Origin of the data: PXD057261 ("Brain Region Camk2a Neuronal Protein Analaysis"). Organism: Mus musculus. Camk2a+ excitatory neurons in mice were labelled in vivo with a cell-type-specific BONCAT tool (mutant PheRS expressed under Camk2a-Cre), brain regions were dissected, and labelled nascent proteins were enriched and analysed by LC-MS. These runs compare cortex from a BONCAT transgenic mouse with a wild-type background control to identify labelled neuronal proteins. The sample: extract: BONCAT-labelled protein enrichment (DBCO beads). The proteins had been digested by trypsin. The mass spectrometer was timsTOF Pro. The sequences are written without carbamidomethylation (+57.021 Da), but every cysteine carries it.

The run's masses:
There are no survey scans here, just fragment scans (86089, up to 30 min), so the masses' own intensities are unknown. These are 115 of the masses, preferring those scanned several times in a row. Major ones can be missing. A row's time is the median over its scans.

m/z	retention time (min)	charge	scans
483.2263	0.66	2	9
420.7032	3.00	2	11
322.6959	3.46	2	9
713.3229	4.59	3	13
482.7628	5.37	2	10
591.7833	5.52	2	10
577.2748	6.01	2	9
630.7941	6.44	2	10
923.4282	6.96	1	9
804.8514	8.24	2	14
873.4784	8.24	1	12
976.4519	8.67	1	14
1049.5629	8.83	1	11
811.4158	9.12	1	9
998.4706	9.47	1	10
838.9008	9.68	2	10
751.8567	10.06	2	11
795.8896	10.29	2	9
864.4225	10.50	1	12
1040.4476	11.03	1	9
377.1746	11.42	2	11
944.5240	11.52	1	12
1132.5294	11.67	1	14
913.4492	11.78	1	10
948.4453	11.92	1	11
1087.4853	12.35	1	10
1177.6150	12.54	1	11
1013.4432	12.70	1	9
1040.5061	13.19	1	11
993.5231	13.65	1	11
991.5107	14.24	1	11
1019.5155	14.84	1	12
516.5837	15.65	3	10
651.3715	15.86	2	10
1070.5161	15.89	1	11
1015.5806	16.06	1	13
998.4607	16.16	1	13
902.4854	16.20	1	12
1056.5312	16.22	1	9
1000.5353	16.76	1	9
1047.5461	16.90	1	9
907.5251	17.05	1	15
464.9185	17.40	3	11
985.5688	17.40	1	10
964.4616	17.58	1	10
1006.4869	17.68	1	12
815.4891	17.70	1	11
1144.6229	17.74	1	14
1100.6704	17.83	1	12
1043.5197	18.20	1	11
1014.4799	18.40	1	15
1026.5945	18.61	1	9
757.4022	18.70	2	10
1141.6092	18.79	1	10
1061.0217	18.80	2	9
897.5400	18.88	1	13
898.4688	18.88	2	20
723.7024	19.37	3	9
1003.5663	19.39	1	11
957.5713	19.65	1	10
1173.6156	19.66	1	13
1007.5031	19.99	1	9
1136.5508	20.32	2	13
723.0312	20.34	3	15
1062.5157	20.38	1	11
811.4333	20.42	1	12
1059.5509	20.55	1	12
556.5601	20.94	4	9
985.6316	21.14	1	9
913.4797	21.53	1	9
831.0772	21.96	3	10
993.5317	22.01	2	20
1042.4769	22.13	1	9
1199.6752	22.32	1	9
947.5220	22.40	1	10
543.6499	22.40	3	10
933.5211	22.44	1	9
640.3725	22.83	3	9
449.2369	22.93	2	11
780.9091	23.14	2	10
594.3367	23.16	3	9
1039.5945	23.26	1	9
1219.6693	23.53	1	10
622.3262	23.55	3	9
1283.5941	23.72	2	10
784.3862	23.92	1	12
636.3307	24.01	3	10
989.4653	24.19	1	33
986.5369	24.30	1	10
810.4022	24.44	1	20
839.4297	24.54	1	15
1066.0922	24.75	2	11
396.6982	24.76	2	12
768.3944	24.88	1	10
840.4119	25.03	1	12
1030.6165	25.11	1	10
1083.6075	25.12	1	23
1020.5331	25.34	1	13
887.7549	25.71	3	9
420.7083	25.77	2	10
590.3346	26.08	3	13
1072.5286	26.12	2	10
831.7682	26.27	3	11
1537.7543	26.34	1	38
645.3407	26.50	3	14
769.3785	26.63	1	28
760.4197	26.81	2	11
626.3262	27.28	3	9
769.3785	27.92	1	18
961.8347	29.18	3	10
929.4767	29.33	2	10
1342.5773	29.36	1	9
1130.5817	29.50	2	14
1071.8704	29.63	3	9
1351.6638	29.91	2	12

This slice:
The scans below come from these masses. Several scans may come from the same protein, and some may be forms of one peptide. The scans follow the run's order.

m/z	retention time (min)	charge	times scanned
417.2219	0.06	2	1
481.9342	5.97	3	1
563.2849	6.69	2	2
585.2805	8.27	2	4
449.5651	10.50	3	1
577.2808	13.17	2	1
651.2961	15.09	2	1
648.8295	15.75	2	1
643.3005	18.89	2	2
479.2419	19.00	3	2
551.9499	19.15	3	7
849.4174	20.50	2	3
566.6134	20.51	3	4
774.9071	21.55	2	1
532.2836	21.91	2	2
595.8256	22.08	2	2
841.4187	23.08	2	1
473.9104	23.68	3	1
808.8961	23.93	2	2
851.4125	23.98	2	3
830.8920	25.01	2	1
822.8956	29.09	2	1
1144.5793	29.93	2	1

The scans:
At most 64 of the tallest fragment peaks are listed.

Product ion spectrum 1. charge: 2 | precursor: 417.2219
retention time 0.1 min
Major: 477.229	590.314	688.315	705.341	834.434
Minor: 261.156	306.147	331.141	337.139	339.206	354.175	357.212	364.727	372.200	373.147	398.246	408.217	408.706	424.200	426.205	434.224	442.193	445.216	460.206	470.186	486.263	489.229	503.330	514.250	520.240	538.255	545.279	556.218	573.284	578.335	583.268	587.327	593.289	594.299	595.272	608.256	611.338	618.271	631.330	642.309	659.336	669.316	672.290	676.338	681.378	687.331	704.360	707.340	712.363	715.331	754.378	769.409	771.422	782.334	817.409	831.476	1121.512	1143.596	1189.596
Identified fragments: 261.156 y2; 477.229 y4; 590.314 y5; 705.341 y6; 357.212 b3; 573.284 b5; 687.331 b6; 460.206 y4-NH3; 688.315 y6-NH3; 339.206 b3-H2O; 669.316 b6-H2O; 659.336 a6; 408.217 parent-H2O 2+; 408.706 parent-NH3 2+
Call: KDISENK, 95%
Source protein: Heat shock cognate 71 kDa protein (Hspa8, P63017)

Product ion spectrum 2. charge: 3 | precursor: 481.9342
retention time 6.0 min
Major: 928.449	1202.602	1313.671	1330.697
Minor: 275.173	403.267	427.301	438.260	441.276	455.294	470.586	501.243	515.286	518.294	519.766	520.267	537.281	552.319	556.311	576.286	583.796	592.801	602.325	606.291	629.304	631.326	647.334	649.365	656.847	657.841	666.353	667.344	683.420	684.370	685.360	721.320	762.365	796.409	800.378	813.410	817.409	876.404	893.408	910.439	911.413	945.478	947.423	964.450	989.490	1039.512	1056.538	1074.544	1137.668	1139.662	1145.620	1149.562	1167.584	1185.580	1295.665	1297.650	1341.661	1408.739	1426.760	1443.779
Identified fragments: 275.173 y2; 403.267 y3; 518.294 y4; 647.334 y5; 762.365 y6; 876.404 y7; 989.490 y8; 1145.620 y9; 1330.697 y11; 455.294 b4; 1313.671 y11-NH3; 656.847 y11-H2O 2+; 427.301 a4; 1443.779 parent
Call: LQGK(+28.03)INDEDKQK, 90%
Source protein: Heat shock cognate 71 kDa protein (Hspa8, P63017)

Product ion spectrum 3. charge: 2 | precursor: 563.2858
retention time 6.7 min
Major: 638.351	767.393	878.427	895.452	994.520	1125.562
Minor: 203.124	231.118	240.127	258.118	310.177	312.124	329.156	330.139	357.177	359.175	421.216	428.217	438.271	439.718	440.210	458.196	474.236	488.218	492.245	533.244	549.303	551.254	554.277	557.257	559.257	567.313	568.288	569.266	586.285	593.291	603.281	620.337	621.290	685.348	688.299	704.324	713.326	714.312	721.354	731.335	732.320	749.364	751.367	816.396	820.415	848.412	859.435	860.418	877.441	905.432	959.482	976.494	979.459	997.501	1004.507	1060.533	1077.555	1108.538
Identified fragments: 310.177 y2; 438.271 y3; 567.313 y4; 638.351 y5; 767.393 y6; 895.452 y7; 994.520 y8; 231.118 b2; 359.175 b3; 488.218 b4; 559.257 b5; 688.299 b6; 816.396 b7; 979.459 b8; 549.303 y4-H2O; 620.337 y5-H2O; 877.441 y7-H2O; 878.427 y7-NH3; 439.718 y7-NH3 2+; 203.124 a2; 554.277 parent-H2O 2+; 1125.562 parent; 357.177 internal VQE; 428.217 internal VQEA; 492.245 internal AEKY
Call: MVQEAEKYK, 99%
Source protein: Heat shock cognate 71 kDa protein (Hspa8, P63017)

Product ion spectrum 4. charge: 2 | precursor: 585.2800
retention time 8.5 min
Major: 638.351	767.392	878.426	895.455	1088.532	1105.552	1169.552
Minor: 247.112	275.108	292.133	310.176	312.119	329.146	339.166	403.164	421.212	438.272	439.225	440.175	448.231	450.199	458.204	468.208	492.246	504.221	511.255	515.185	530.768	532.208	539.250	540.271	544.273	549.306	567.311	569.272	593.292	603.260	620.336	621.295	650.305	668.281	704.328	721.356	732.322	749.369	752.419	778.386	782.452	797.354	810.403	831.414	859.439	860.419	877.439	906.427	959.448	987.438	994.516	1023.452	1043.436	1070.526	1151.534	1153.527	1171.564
Compared with scan 3, this peptide measures about 43.99 Da heavier. The peaks in common include scan 3's y2, y3, y4, y5, y6, y7 and y8. Shifted by that mass: scan 3's b2 to 275.108, b3 to 403.164, b4 to 532.208, b8 to 1023.452.
Identified fragments: 310.176 y2; 438.272 y3; 567.311 y4; 638.351 y5; 767.392 y6; 895.455 y7; 448.231 y7 2+; 994.516 y8; 275.108 b2; 403.164 b3; 532.208 b4; 1023.452 b8; 549.306 y4-H2O; 620.336 y5-H2O; 877.439 y7-H2O; 878.426 y7-NH3; 439.225 y7-H2O 2+; 339.166 b3-CH4SO; 468.208 b4-CH4SO; 515.185 b4-NH3; 539.250 b5-CH4SO; 959.448 b8-CH4SO; 247.112 a2; 1169.552 parent; 329.146 internal QEA; 421.212 internal EKY; 492.246 internal AEKY
Call: (+27.99)-M(+15.99)VQEAEKYK, 90%
Source protein: Heat shock cognate 71 kDa protein (Hspa8, P63017)

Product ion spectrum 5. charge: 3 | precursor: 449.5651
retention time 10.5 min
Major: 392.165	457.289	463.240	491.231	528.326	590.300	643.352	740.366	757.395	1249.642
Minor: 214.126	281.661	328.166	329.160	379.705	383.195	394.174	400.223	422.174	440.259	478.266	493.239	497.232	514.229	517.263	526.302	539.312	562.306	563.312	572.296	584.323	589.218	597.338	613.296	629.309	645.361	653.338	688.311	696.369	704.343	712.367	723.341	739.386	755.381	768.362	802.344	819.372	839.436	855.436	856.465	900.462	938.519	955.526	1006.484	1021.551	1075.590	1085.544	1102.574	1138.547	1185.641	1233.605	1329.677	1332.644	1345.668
Identified fragments: 457.289 y4; 528.326 y5; 643.352 y6; 757.395 y7; 856.465 y8; 955.526 y9; 478.266 y9 2+; 1102.574 y10; 1249.642 y11; 392.165 b3; 491.231 b4; 590.300 b5; 704.343 b6; 819.372 b7; 440.259 y4-NH3; 739.386 y7-H2O; 740.366 y7-NH3; 839.436 y8-NH3; 1085.544 y10-NH3; 1185.641 y11-CH4SO; 328.166 b3-CH4SO; 526.302 b5-CH4SO; 572.296 b5-H2O; 802.344 b7-NH3; 463.240 a4; 562.306 a5
Call: PFM(+15.99)VVNDAGRPK, 98%
Source protein: Heat shock cognate 71 kDa protein (Hspa8, P63017)

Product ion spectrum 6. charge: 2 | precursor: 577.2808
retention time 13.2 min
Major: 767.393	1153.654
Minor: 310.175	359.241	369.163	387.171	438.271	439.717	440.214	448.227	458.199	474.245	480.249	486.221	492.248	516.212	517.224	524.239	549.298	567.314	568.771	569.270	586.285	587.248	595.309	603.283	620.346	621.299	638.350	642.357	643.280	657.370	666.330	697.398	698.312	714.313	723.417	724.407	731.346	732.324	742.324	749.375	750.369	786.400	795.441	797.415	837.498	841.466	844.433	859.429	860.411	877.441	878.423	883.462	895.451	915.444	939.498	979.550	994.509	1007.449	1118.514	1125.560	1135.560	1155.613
Compared with scan 4, this peptide measures about 16.00 Da lighter. The peaks in common include that scan's y2, y3, y4, y5, y6, y7 and y7 2+. Shifted by that mass: scan 4's b3 to 387.171, b4 to 516.212, b8 to 1007.449.
Identified fragments: 310.175 y2; 438.271 y3; 567.314 y4; 638.350 y5; 767.393 y6; 895.451 y7; 448.227 y7 2+; 387.171 b3; 516.212 b4; 587.248 b5; 1007.449 b8; 549.298 y4-H2O; 749.375 y6-H2O; 750.369 y6-NH3; 877.441 y7-H2O; 878.423 y7-NH3; 439.717 y7-NH3 2+; 369.163 b3-H2O; 568.771 parent-NH3 2+; 492.248 internal AEKY
Call: (+27.99)-MVQEAEKYK, 90%
Source protein: Heat shock cognate 71 kDa protein (Hspa8, P63017)

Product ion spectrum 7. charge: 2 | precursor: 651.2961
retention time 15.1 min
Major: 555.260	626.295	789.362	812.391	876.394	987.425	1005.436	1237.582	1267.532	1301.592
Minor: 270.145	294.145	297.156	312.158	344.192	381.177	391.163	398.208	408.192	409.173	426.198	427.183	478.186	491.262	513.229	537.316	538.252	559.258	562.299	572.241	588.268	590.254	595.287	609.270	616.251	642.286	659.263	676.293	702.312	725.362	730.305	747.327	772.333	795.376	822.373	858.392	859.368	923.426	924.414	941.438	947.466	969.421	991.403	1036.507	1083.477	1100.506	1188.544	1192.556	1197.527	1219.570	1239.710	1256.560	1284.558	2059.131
Identified fragments: 294.145 y2; 408.192 y3; 555.260 y4; 626.295 y5; 789.362 y6; 876.394 y7; 987.425 y8; 1100.506 y9; 426.198 b4; 513.229 b5; 676.293 b6; 747.327 b7; 344.192 y3-CH4SO; 391.163 y3-NH3; 491.262 y4-CH4SO; 562.299 y5-CH4SO; 609.270 y5-NH3; 725.362 y6-CH4SO; 772.333 y6-NH3; 812.391 y7-CH4SO; 859.368 y7-NH3; 923.426 y8-CH4SO; 969.421 y8-H2O; 1036.507 y9-CH4SO; 1083.477 y9-NH3; 297.156 b3-H2O; 409.173 b4-NH3; 659.263 b6-NH3; 730.305 b7-NH3; 991.403 b9-NH3; 642.286 parent-H2O 2+; 312.158 internal SLE(-18.01)
Call: NSLE(-18.01)SYAFNM(+15.99)K, 85%; else NS(-18.01)LESYAFNM(+15.99)K, 5%
Source protein: Heat shock cognate 71 kDa protein (Hspa8, P63017)

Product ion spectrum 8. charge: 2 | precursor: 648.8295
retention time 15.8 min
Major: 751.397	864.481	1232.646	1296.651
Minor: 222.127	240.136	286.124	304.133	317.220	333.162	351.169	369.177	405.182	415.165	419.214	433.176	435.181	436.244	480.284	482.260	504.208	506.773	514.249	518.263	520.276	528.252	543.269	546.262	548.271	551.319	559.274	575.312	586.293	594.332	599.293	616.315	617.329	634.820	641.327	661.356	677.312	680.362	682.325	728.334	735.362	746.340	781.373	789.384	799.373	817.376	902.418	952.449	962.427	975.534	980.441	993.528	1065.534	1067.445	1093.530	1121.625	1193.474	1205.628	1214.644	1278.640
Identified fragments: 317.220 y3; 480.284 y4; 551.319 y5; 680.362 y6; 751.397 y7; 864.481 y8; 993.528 y9; 1121.625 y10; 304.133 b2; 433.176 b3; 546.262 b4; 746.340 b6; 817.376 b7; 980.441 b8; 1093.530 b9; 240.136 b2-CH4SO; 286.124 b2-H2O; 369.177 b3-CH4SO; 415.165 b3-H2O; 482.260 b4-CH4SO; 528.252 b4-H2O; 599.293 b5-H2O; 728.334 b6-H2O; 799.373 b7-H2O; 962.427 b8-H2O; 405.182 a3; 518.263 a4; 789.384 a7; 952.449 a8; 1065.534 a9; 1296.651 parent
Call: (+27.99)-M(+15.99)KEIAEAYLGK, 90%
Source protein: Heat shock cognate 71 kDa protein (Hspa8, P63017)

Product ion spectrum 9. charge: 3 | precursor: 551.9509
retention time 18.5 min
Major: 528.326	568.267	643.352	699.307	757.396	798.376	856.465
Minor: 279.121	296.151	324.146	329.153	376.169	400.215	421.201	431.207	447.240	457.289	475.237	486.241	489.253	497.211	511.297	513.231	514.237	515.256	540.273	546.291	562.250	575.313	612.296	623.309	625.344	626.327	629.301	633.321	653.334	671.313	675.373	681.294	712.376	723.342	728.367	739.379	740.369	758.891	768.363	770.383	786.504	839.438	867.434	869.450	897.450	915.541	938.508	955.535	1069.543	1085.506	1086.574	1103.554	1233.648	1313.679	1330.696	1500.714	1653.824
Compared with scan 5, the neutral mass is about 307.16 Da heavier. The peaks in common include scan 5's y4, y5, y6, y7, y8 and y9. Shifted by that mass: scan 5's b3 to 699.307 (b5 here), b4 to 798.376 (b6 here), b5 to 897.450 (b7 here).
Identified fragments: 457.289 y4; 528.326 y5; 643.352 y6; 757.396 y7; 856.465 y8; 955.535 y9; 1086.574 y10; 1233.648 y11; 1330.696 y12; 758.891 y13 2+; 324.146 b2; 421.201 b3; 568.267 b4; 699.307 b5; 798.376 b6; 897.450 b7; 511.297 y5-NH3; 625.344 y6-H2O; 626.327 y6-NH3; 739.379 y7-H2O; 740.369 y7-NH3; 839.438 y8-NH3; 938.508 y9-NH3; 1069.543 y10-NH3; 1313.679 y12-NH3; 681.294 b5-H2O; 296.151 a2; 540.273 a4; 671.313 a5; 770.383 a6; 869.450 a7; 1653.824 parent; 376.169 internal PFM; 431.207 internal WPF; 475.237 internal PFMV; 562.250 internal WPFM
Call: HWPFMVVNDAGRPK, 99%
Source protein: Heat shock cognate 71 kDa protein (Hspa8, P63017)

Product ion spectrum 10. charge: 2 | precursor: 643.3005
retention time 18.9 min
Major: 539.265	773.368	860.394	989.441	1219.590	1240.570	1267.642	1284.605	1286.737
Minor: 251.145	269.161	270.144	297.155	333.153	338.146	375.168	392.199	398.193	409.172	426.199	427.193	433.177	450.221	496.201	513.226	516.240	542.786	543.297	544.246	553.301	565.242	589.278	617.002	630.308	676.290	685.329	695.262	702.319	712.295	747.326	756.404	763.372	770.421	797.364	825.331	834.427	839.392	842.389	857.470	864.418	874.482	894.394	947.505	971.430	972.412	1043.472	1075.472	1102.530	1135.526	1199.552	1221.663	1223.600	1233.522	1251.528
Against scan 7, this peptide measures about 15.99 Da lighter. Shared peaks include scan 7's b4, b5, b6 and b7. Shifted by that mass: scan 7's y3 to 392.199, y4 to 539.265, y6 to 773.368, y7 to 860.394.
Identified fragments: 392.199 y3; 539.265 y4; 773.368 y6; 860.394 y7; 989.441 y8; 1102.530 y9; 297.155 b3; 426.199 b4; 513.226 b5; 676.290 b6; 747.326 b7; 894.394 b8; 375.168 y3-NH3; 842.389 y7-H2O; 971.430 y8-H2O; 972.412 y8-NH3; 409.172 b4-NH3; 496.201 b5-NH3; 269.161 a3; 333.153 internal AFN
Call: NS(-18.01)LESYAFNMK, 85%
Source protein: Heat shock cognate 71 kDa protein (Hspa8, P63017)

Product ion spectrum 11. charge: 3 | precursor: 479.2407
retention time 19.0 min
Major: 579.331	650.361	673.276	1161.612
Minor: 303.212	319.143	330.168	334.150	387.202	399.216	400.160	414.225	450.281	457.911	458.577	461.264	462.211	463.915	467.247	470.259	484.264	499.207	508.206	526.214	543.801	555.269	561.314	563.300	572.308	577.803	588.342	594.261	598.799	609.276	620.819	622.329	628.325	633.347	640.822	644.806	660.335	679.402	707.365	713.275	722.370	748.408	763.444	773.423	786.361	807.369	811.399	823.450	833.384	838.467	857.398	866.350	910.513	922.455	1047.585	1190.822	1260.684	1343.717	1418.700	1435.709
Identified fragments: 303.212 y2; 450.281 y3; 579.331 y4; 650.361 y5; 763.444 y6; 910.513 y7; 1047.585 y8; 1161.612 y9; 1260.684 y10; 526.214 b4; 673.276 b5; 786.361 b6; 857.398 b7; 561.314 y4-H2O; 572.308 y9-H2O 2+; 622.329 y10-NH3 2+; 462.211 b4-CH4SO; 609.276 b5-CH4SO; 457.911 parent-CH4SO 3+; 1435.709 parent
Call: (+27.99)-M(+15.99)VNHFIAEFKR, 85%
Source protein: Heat shock cognate 71 kDa protein (Hspa8, P63017)

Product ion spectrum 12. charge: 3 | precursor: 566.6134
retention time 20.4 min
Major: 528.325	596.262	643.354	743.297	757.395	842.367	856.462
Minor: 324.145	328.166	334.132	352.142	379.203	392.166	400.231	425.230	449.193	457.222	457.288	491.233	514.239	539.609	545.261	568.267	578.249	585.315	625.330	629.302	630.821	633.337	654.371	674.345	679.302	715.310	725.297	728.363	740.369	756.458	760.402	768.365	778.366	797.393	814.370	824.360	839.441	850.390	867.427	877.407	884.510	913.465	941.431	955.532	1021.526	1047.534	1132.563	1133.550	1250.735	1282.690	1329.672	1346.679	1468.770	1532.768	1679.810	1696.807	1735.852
Relative to scan 9, this peptide measures about 43.99 Da heavier. The peaks in common include scan 9's y4, y5, y6, y7, y8 and y9. Moved by the same mass: scan 9's b5 to 743.297, b6 to 842.367, b7 to 941.431.
Identified fragments: 457.288 y4; 528.325 y5; 643.354 y6; 757.395 y7; 379.203 y7 2+; 856.462 y8; 955.532 y9; 1346.679 y12; 1532.768 y13; 352.142 b2; 449.193 b3; 596.262 b4; 743.297 b5; 842.367 b6; 941.431 b7; 740.369 y7-NH3; 839.441 y8-NH3; 1282.690 y12-CH4SO; 1329.672 y12-NH3; 1468.770 y13-CH4SO; 334.132 b2-H2O; 578.249 b4-H2O; 679.302 b5-CH4SO; 778.366 b6-CH4SO; 824.360 b6-H2O; 324.145 a2; 568.267 a4; 814.370 a6; 392.166 internal PFM(+15.99); 491.233 internal PFM(+15.99)V
Call: (+27.99)-HWPFM(+15.99)VVNDAGRPK, 90%
Source protein: Heat shock cognate 71 kDa protein (Hspa8, P63017)

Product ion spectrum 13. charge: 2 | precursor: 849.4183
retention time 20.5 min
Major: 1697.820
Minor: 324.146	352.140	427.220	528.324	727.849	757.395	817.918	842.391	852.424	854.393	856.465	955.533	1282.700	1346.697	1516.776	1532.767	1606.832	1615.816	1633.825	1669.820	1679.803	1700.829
The same neutral mass as scan 12, in a different charge state and at about the same time. Recurring here: scan 12's b2, y5, y7, y8, y9, y12 and y13.
Identified fragments: 528.324 y5; 757.395 y7; 856.465 y8; 955.533 y9; 1346.697 y12; 1532.767 y13; 352.140 b2; 324.146 a2; 1697.820 parent
Call: (+27.99)-HWPFM(+15.99)VVNDAGRPK, 85%
Source protein: Heat shock cognate 71 kDa protein (Hspa8, P63017)

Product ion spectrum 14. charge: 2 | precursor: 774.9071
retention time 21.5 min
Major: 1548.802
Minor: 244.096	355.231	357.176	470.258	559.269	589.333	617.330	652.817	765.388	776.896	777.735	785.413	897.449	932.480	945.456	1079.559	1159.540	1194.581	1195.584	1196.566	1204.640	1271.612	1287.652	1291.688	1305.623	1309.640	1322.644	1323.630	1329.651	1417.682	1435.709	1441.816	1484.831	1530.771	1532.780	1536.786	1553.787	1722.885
Identified fragments: 785.413 y7; 932.480 y8; 1079.559 y9; 1194.581 y10; 1322.644 y11; 1435.709 y12; 355.231 b3; 470.258 b4; 617.330 b5; 1305.623 y11-NH3; 652.817 y11-H2O 2+; 1287.652 b11-H2O; 589.333 a5; 1548.802 parent; 357.176 internal LQD
Call: LLQDFFNGKELN(-17.03)K, 35%; else LLQDFFN(-17.03)GKELNK, 30%
Source protein: Heat shock cognate 71 kDa protein (Hspa8, P63017) (or a close relative), if the peptide is right

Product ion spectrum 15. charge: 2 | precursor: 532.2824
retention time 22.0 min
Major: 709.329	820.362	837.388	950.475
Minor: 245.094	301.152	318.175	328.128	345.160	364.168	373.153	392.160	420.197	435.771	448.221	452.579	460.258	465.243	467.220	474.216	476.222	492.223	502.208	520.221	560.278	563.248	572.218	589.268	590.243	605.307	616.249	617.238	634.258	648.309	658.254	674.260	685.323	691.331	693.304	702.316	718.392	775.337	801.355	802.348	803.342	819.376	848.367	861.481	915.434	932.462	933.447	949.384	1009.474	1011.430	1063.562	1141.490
Identified fragments: 318.175 y3; 465.243 y4; 709.329 y6; 837.388 y7; 950.475 y8; 301.152 y3-NH3; 448.221 y4-NH3; 691.331 y6-H2O; 819.376 y7-H2O; 820.362 y7-NH3; 932.462 y8-H2O; 933.447 y8-NH3; 467.220 y8-NH3 2+; 1063.562 parent; 245.094 internal D(-18.01)F; 373.153 internal QD(-18.01)F; 392.160 internal D(-18.01)FF; 520.221 internal QD(-18.01)FF
Call: LLQD(-18.01)FFNGK, 90%
Source protein: Heat shock cognate 71 kDa protein (Hspa8, P63017) (or a close relative)

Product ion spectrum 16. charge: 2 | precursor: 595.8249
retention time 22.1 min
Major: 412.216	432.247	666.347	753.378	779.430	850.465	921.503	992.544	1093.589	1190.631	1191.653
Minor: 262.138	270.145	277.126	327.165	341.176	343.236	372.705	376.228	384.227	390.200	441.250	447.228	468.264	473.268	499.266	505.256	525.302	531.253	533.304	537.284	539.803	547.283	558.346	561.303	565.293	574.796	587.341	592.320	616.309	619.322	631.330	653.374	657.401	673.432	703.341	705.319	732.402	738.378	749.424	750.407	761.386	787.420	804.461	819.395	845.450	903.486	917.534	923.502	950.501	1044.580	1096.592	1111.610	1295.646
Identified fragments: 262.138 y2; 432.247 y4; 666.347 y6; 779.430 y7; 850.465 y8; 921.503 y9; 992.544 y10; 1093.589 y11; 270.145 b3; 412.216 b5; 525.302 b6; 903.486 y9-H2O; 384.227 a5
Call: PTAAALAYGLDK, 50%; else PTAAAIAYGLDK, 50%
Source protein: Heat shock cognate 71 kDa protein (Hspa8, P63017) (or a close relative)

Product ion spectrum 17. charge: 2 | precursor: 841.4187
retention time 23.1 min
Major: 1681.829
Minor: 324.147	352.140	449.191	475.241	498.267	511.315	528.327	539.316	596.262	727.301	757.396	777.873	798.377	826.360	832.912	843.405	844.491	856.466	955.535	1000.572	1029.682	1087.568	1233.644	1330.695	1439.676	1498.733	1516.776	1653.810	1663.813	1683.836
Relative to scan 12, the neutral mass is about 16.00 Da lighter. Recurring here: scan 12's b2, b3, b4, y5, y7, y8 and y9. Moved by the same mass: scan 12's b5 to 727.301, y12 to 1330.695, y13 to 1516.776.
Identified fragments: 528.327 y5; 757.396 y7; 856.466 y8; 955.535 y9; 1233.644 y11; 1330.695 y12; 1516.776 y13; 352.140 b2; 449.191 b3; 596.262 b4; 727.301 b5; 324.147 a2; 832.912 parent-NH3 2+; 1681.829 parent; 475.241 internal PFMV
Call: (+27.99)-HWPFMVVNDAGRPK, 85%
Source protein: Heat shock cognate 71 kDa protein (Hspa8, P63017)

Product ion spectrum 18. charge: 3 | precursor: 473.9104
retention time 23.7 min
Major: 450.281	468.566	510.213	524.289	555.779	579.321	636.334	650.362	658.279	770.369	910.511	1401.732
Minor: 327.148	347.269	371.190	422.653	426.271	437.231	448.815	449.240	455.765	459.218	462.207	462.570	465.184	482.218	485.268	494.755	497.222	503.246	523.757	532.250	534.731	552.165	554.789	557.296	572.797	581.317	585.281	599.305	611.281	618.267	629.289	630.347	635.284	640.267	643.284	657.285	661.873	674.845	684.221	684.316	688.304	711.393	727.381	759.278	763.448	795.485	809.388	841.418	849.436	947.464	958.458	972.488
Compared with scan 11, this peptide measures about 15.99 Da lighter. Recurring here: scan 11's y3, y4, y5, y6 and y7. Shifted by that mass: that scan's b4 to 510.213, b5 to 657.285, b6 to 770.369, b7 to 841.418.
Identified fragments: 450.281 y3; 579.321 y4; 650.362 y5; 763.448 y6; 910.511 y7; 455.765 y7 2+; 524.289 y8 2+; 581.317 y9 2+; 510.213 b4; 657.285 b5; 770.369 b6; 841.418 b7; 572.797 y9-NH3 2+; 640.267 b5-NH3; 482.218 a4; 629.289 a5
Call: (+27.99)-MVNHFIAEFKR, 85%
Source protein: Heat shock cognate 71 kDa protein (Hspa8, P63017)

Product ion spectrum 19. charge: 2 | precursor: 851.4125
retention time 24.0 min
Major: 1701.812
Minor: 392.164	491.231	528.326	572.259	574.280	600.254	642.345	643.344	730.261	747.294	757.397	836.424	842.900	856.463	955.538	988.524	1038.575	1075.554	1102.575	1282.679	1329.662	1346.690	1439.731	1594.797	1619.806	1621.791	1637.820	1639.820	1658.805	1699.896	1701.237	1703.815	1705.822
Relative to scan 13, the neutral mass is about 3.99 Da heavier. The peaks in common include that scan's y5, y7, y8, y9 and y12.
Identified fragments: 528.326 y5; 643.344 y6; 757.397 y7; 856.463 y8; 955.538 y9; 1102.575 y10; 1346.690 y12; 600.254 b4; 747.294 b5; 1038.575 y10-CH4SO; 1329.662 y12-NH3; 572.259 a4; 842.900 parent-NH3 2+; 1701.812 parent; 392.164 internal PFM(+15.99); 491.231 internal PFM(+15.99)V
Call: HW(+31.99)PFM(+15.99)VVNDAGRPK, 90%
Source protein: Heat shock cognate 71 kDa protein (Hspa8, P63017)

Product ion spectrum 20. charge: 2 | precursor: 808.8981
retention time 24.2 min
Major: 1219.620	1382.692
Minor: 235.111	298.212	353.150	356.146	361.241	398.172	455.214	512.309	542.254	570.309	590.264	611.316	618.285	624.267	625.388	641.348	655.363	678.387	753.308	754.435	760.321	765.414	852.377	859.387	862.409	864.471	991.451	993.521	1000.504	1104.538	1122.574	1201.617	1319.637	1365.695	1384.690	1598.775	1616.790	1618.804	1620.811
Identified fragments: 361.241 y3; 678.387 y6; 765.414 y7; 864.471 y8; 993.521 y9; 1122.574 y10; 1219.620 y11; 1382.692 y12; 235.111 b2; 398.172 b3; 624.267 b5; 753.308 b6; 852.377 b7; 1201.617 y11-H2O; 1616.790 parent; 356.146 internal PEE; 455.214 internal PEEV
Call: SFYPEEVSSMVLTK, 99%
Source protein: Heat shock cognate 71 kDa protein (Hspa8, P63017)
Probable co-eluting peptide: AILVDLEPGTMDSVR, 2+, precursor 808.42. Ions: 298.212 b3; 512.309 b5; 625.388 b6; 754.435 b7; 862.409 y8; 991.451 y9; 1104.538 y10

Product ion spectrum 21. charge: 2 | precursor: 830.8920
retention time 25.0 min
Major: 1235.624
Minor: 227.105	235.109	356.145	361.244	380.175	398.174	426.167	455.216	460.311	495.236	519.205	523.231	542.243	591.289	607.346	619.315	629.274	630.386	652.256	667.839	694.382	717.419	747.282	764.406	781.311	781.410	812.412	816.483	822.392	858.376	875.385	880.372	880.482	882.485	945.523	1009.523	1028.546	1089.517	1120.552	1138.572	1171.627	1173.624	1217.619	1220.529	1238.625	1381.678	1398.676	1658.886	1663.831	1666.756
Identified fragments: 361.244 y3; 460.311 y4; 607.346 y5; 694.382 y6; 781.410 y7; 880.482 y8; 1009.523 y9; 1138.572 y10; 1235.624 y11; 1398.676 y12; 426.167 b3; 652.256 b5; 781.311 b6; 880.372 b7; 630.386 y6-CH4SO; 717.419 y7-CH4SO; 816.483 y8-CH4SO; 945.523 y9-CH4SO; 1120.552 y10-H2O; 1171.627 y11-CH4SO; 1217.619 y11-H2O; 1381.678 y12-NH3; 235.109 a2; 398.174 a3; 822.392 parent-NH3 2+; 356.145 internal PEE; 455.216 internal PEEV; 519.205 internal YPEE; 542.243 internal PEEVS; 629.274 internal PEEVSS
Call: (+27.99)-SFYPEEVSSM(+15.99)VLTK, 85%
Source protein: Heat shock cognate 71 kDa protein (Hspa8, P63017)

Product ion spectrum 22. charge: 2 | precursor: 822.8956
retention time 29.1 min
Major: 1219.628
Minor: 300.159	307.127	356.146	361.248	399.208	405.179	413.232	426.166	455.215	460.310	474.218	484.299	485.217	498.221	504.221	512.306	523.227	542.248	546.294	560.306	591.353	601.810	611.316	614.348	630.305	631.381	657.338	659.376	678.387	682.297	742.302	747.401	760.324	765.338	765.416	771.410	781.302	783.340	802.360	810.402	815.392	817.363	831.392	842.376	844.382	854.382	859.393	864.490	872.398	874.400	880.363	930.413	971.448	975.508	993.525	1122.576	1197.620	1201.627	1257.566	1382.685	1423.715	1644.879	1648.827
Compared with scan 21, this peptide measures about 15.99 Da lighter. Recurring here: scan 21's b3, b6, b7, y3 and y4. Shifted by that mass: that scan's y5 to 591.353, y6 to 678.387, y7 to 765.416, y8 to 864.490, y9 to 993.525.
Identified fragments: 361.248 y3; 460.310 y4; 591.353 y5; 678.387 y6; 765.416 y7; 864.490 y8; 993.525 y9; 1122.576 y10; 1219.628 y11; 1382.685 y12; 426.166 b3; 523.227 b4; 781.302 b6; 880.363 b7; 747.401 y7-H2O; 975.508 y9-H2O; 1201.627 y11-H2O; 601.810 y11-NH3 2+; 356.146 internal PEE; 405.179 internal VSSM; 455.215 internal PEEV; 542.248 internal PEEVS
Call: (+27.99)-SFYPEEVSSMVLTK, 85%
Source protein: Heat shock cognate 71 kDa protein (Hspa8, P63017)

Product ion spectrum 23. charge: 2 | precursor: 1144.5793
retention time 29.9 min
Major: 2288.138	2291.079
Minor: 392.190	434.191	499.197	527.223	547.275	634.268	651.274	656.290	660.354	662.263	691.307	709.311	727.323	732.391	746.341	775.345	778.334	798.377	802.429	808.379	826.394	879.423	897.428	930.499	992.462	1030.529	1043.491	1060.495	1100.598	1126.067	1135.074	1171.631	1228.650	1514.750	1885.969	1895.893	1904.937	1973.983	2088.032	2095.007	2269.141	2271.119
Identified fragments: 434.191 y4; 547.275 y5; 660.354 y6; 802.429 y8; 930.499 y9; 1100.598 y11; 1171.631 y12; 1228.650 y13; 1973.983 y20; 2088.032 y21; 656.290 b6; 727.323 b7; 826.394 b8; 897.428 b9; 1060.495 b10; 709.311 b7-H2O; 808.379 b8-H2O; 879.423 b9-H2O; 2288.138 parent
Call: SINPDEAVAYGAAVQAAILS(+27.99)GDK, 85%
Source protein: Heat shock cognate 71 kDa protein (Hspa8, P63017)

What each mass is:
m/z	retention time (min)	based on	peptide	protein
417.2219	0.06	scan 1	KDISENK	Hspa8
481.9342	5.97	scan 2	LQGK(+28.03)INDEDKQK	Hspa8
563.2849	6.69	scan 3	MVQEAEKYK	Hspa8
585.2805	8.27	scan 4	(+27.99)-M(+15.99)VQEAEKYK	Hspa8
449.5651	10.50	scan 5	PFM(+15.99)VVNDAGRPK	Hspa8
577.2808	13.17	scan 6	(+27.99)-MVQEAEKYK	Hspa8
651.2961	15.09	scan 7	NSLE(-18.01)SYAFNM(+15.99)K (site uncertain)	Hspa8
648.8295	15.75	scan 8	(+27.99)-M(+15.99)KEIAEAYLGK	Hspa8
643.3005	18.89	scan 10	NS(-18.01)LESYAFNMK	Hspa8
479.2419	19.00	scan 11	(+27.99)-M(+15.99)VNHFIAEFKR	Hspa8
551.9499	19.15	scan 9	HWPFMVVNDAGRPK	Hspa8
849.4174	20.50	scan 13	(+27.99)-HWPFM(+15.99)VVNDAGRPK	Hspa8
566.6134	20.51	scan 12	(+27.99)-HWPFM(+15.99)VVNDAGRPK	Hspa8
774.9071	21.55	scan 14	LLQDFFNGKELN(-17.03)K (only a guess)	Hspa8 (or a close relative), if the peptide is right
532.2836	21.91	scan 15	LLQD(-18.01)FFNGK	Hspa8 (or a close relative)
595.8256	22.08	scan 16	PTAAALAYGLDK (I or L uncertain)	Hspa8 (or a close relative)
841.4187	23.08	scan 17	(+27.99)-HWPFMVVNDAGRPK	Hspa8
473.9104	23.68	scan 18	(+27.99)-MVNHFIAEFKR	Hspa8
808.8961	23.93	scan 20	SFYPEEVSSMVLTK	Hspa8
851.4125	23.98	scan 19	HW(+31.99)PFM(+15.99)VVNDAGRPK	Hspa8
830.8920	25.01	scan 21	(+27.99)-SFYPEEVSSM(+15.99)VLTK	Hspa8
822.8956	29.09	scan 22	(+27.99)-SFYPEEVSSMVLTK	Hspa8
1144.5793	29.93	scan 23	SINPDEAVAYGAAVQAAILS(+27.99)GDK	Hspa8

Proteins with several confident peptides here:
- Scans 1, 2, 3, 4, 5, 6, 7, 8, 9, 10, 11, 12, 13, 15, 16, 17, 18, 19, 20, 21, 22 and 23: 12 peptides of Heat shock cognate 71 kDa protein (Hspa8, P63017). These scans cover residues 89-102, 113-137, 176-187, 237-247, 251-257, 349-357, 362-384, 518-526, 540-550 and 558-569 of its 646 residues. 2 of the peptides could also come from a close relative. Scan 14 may belong here too.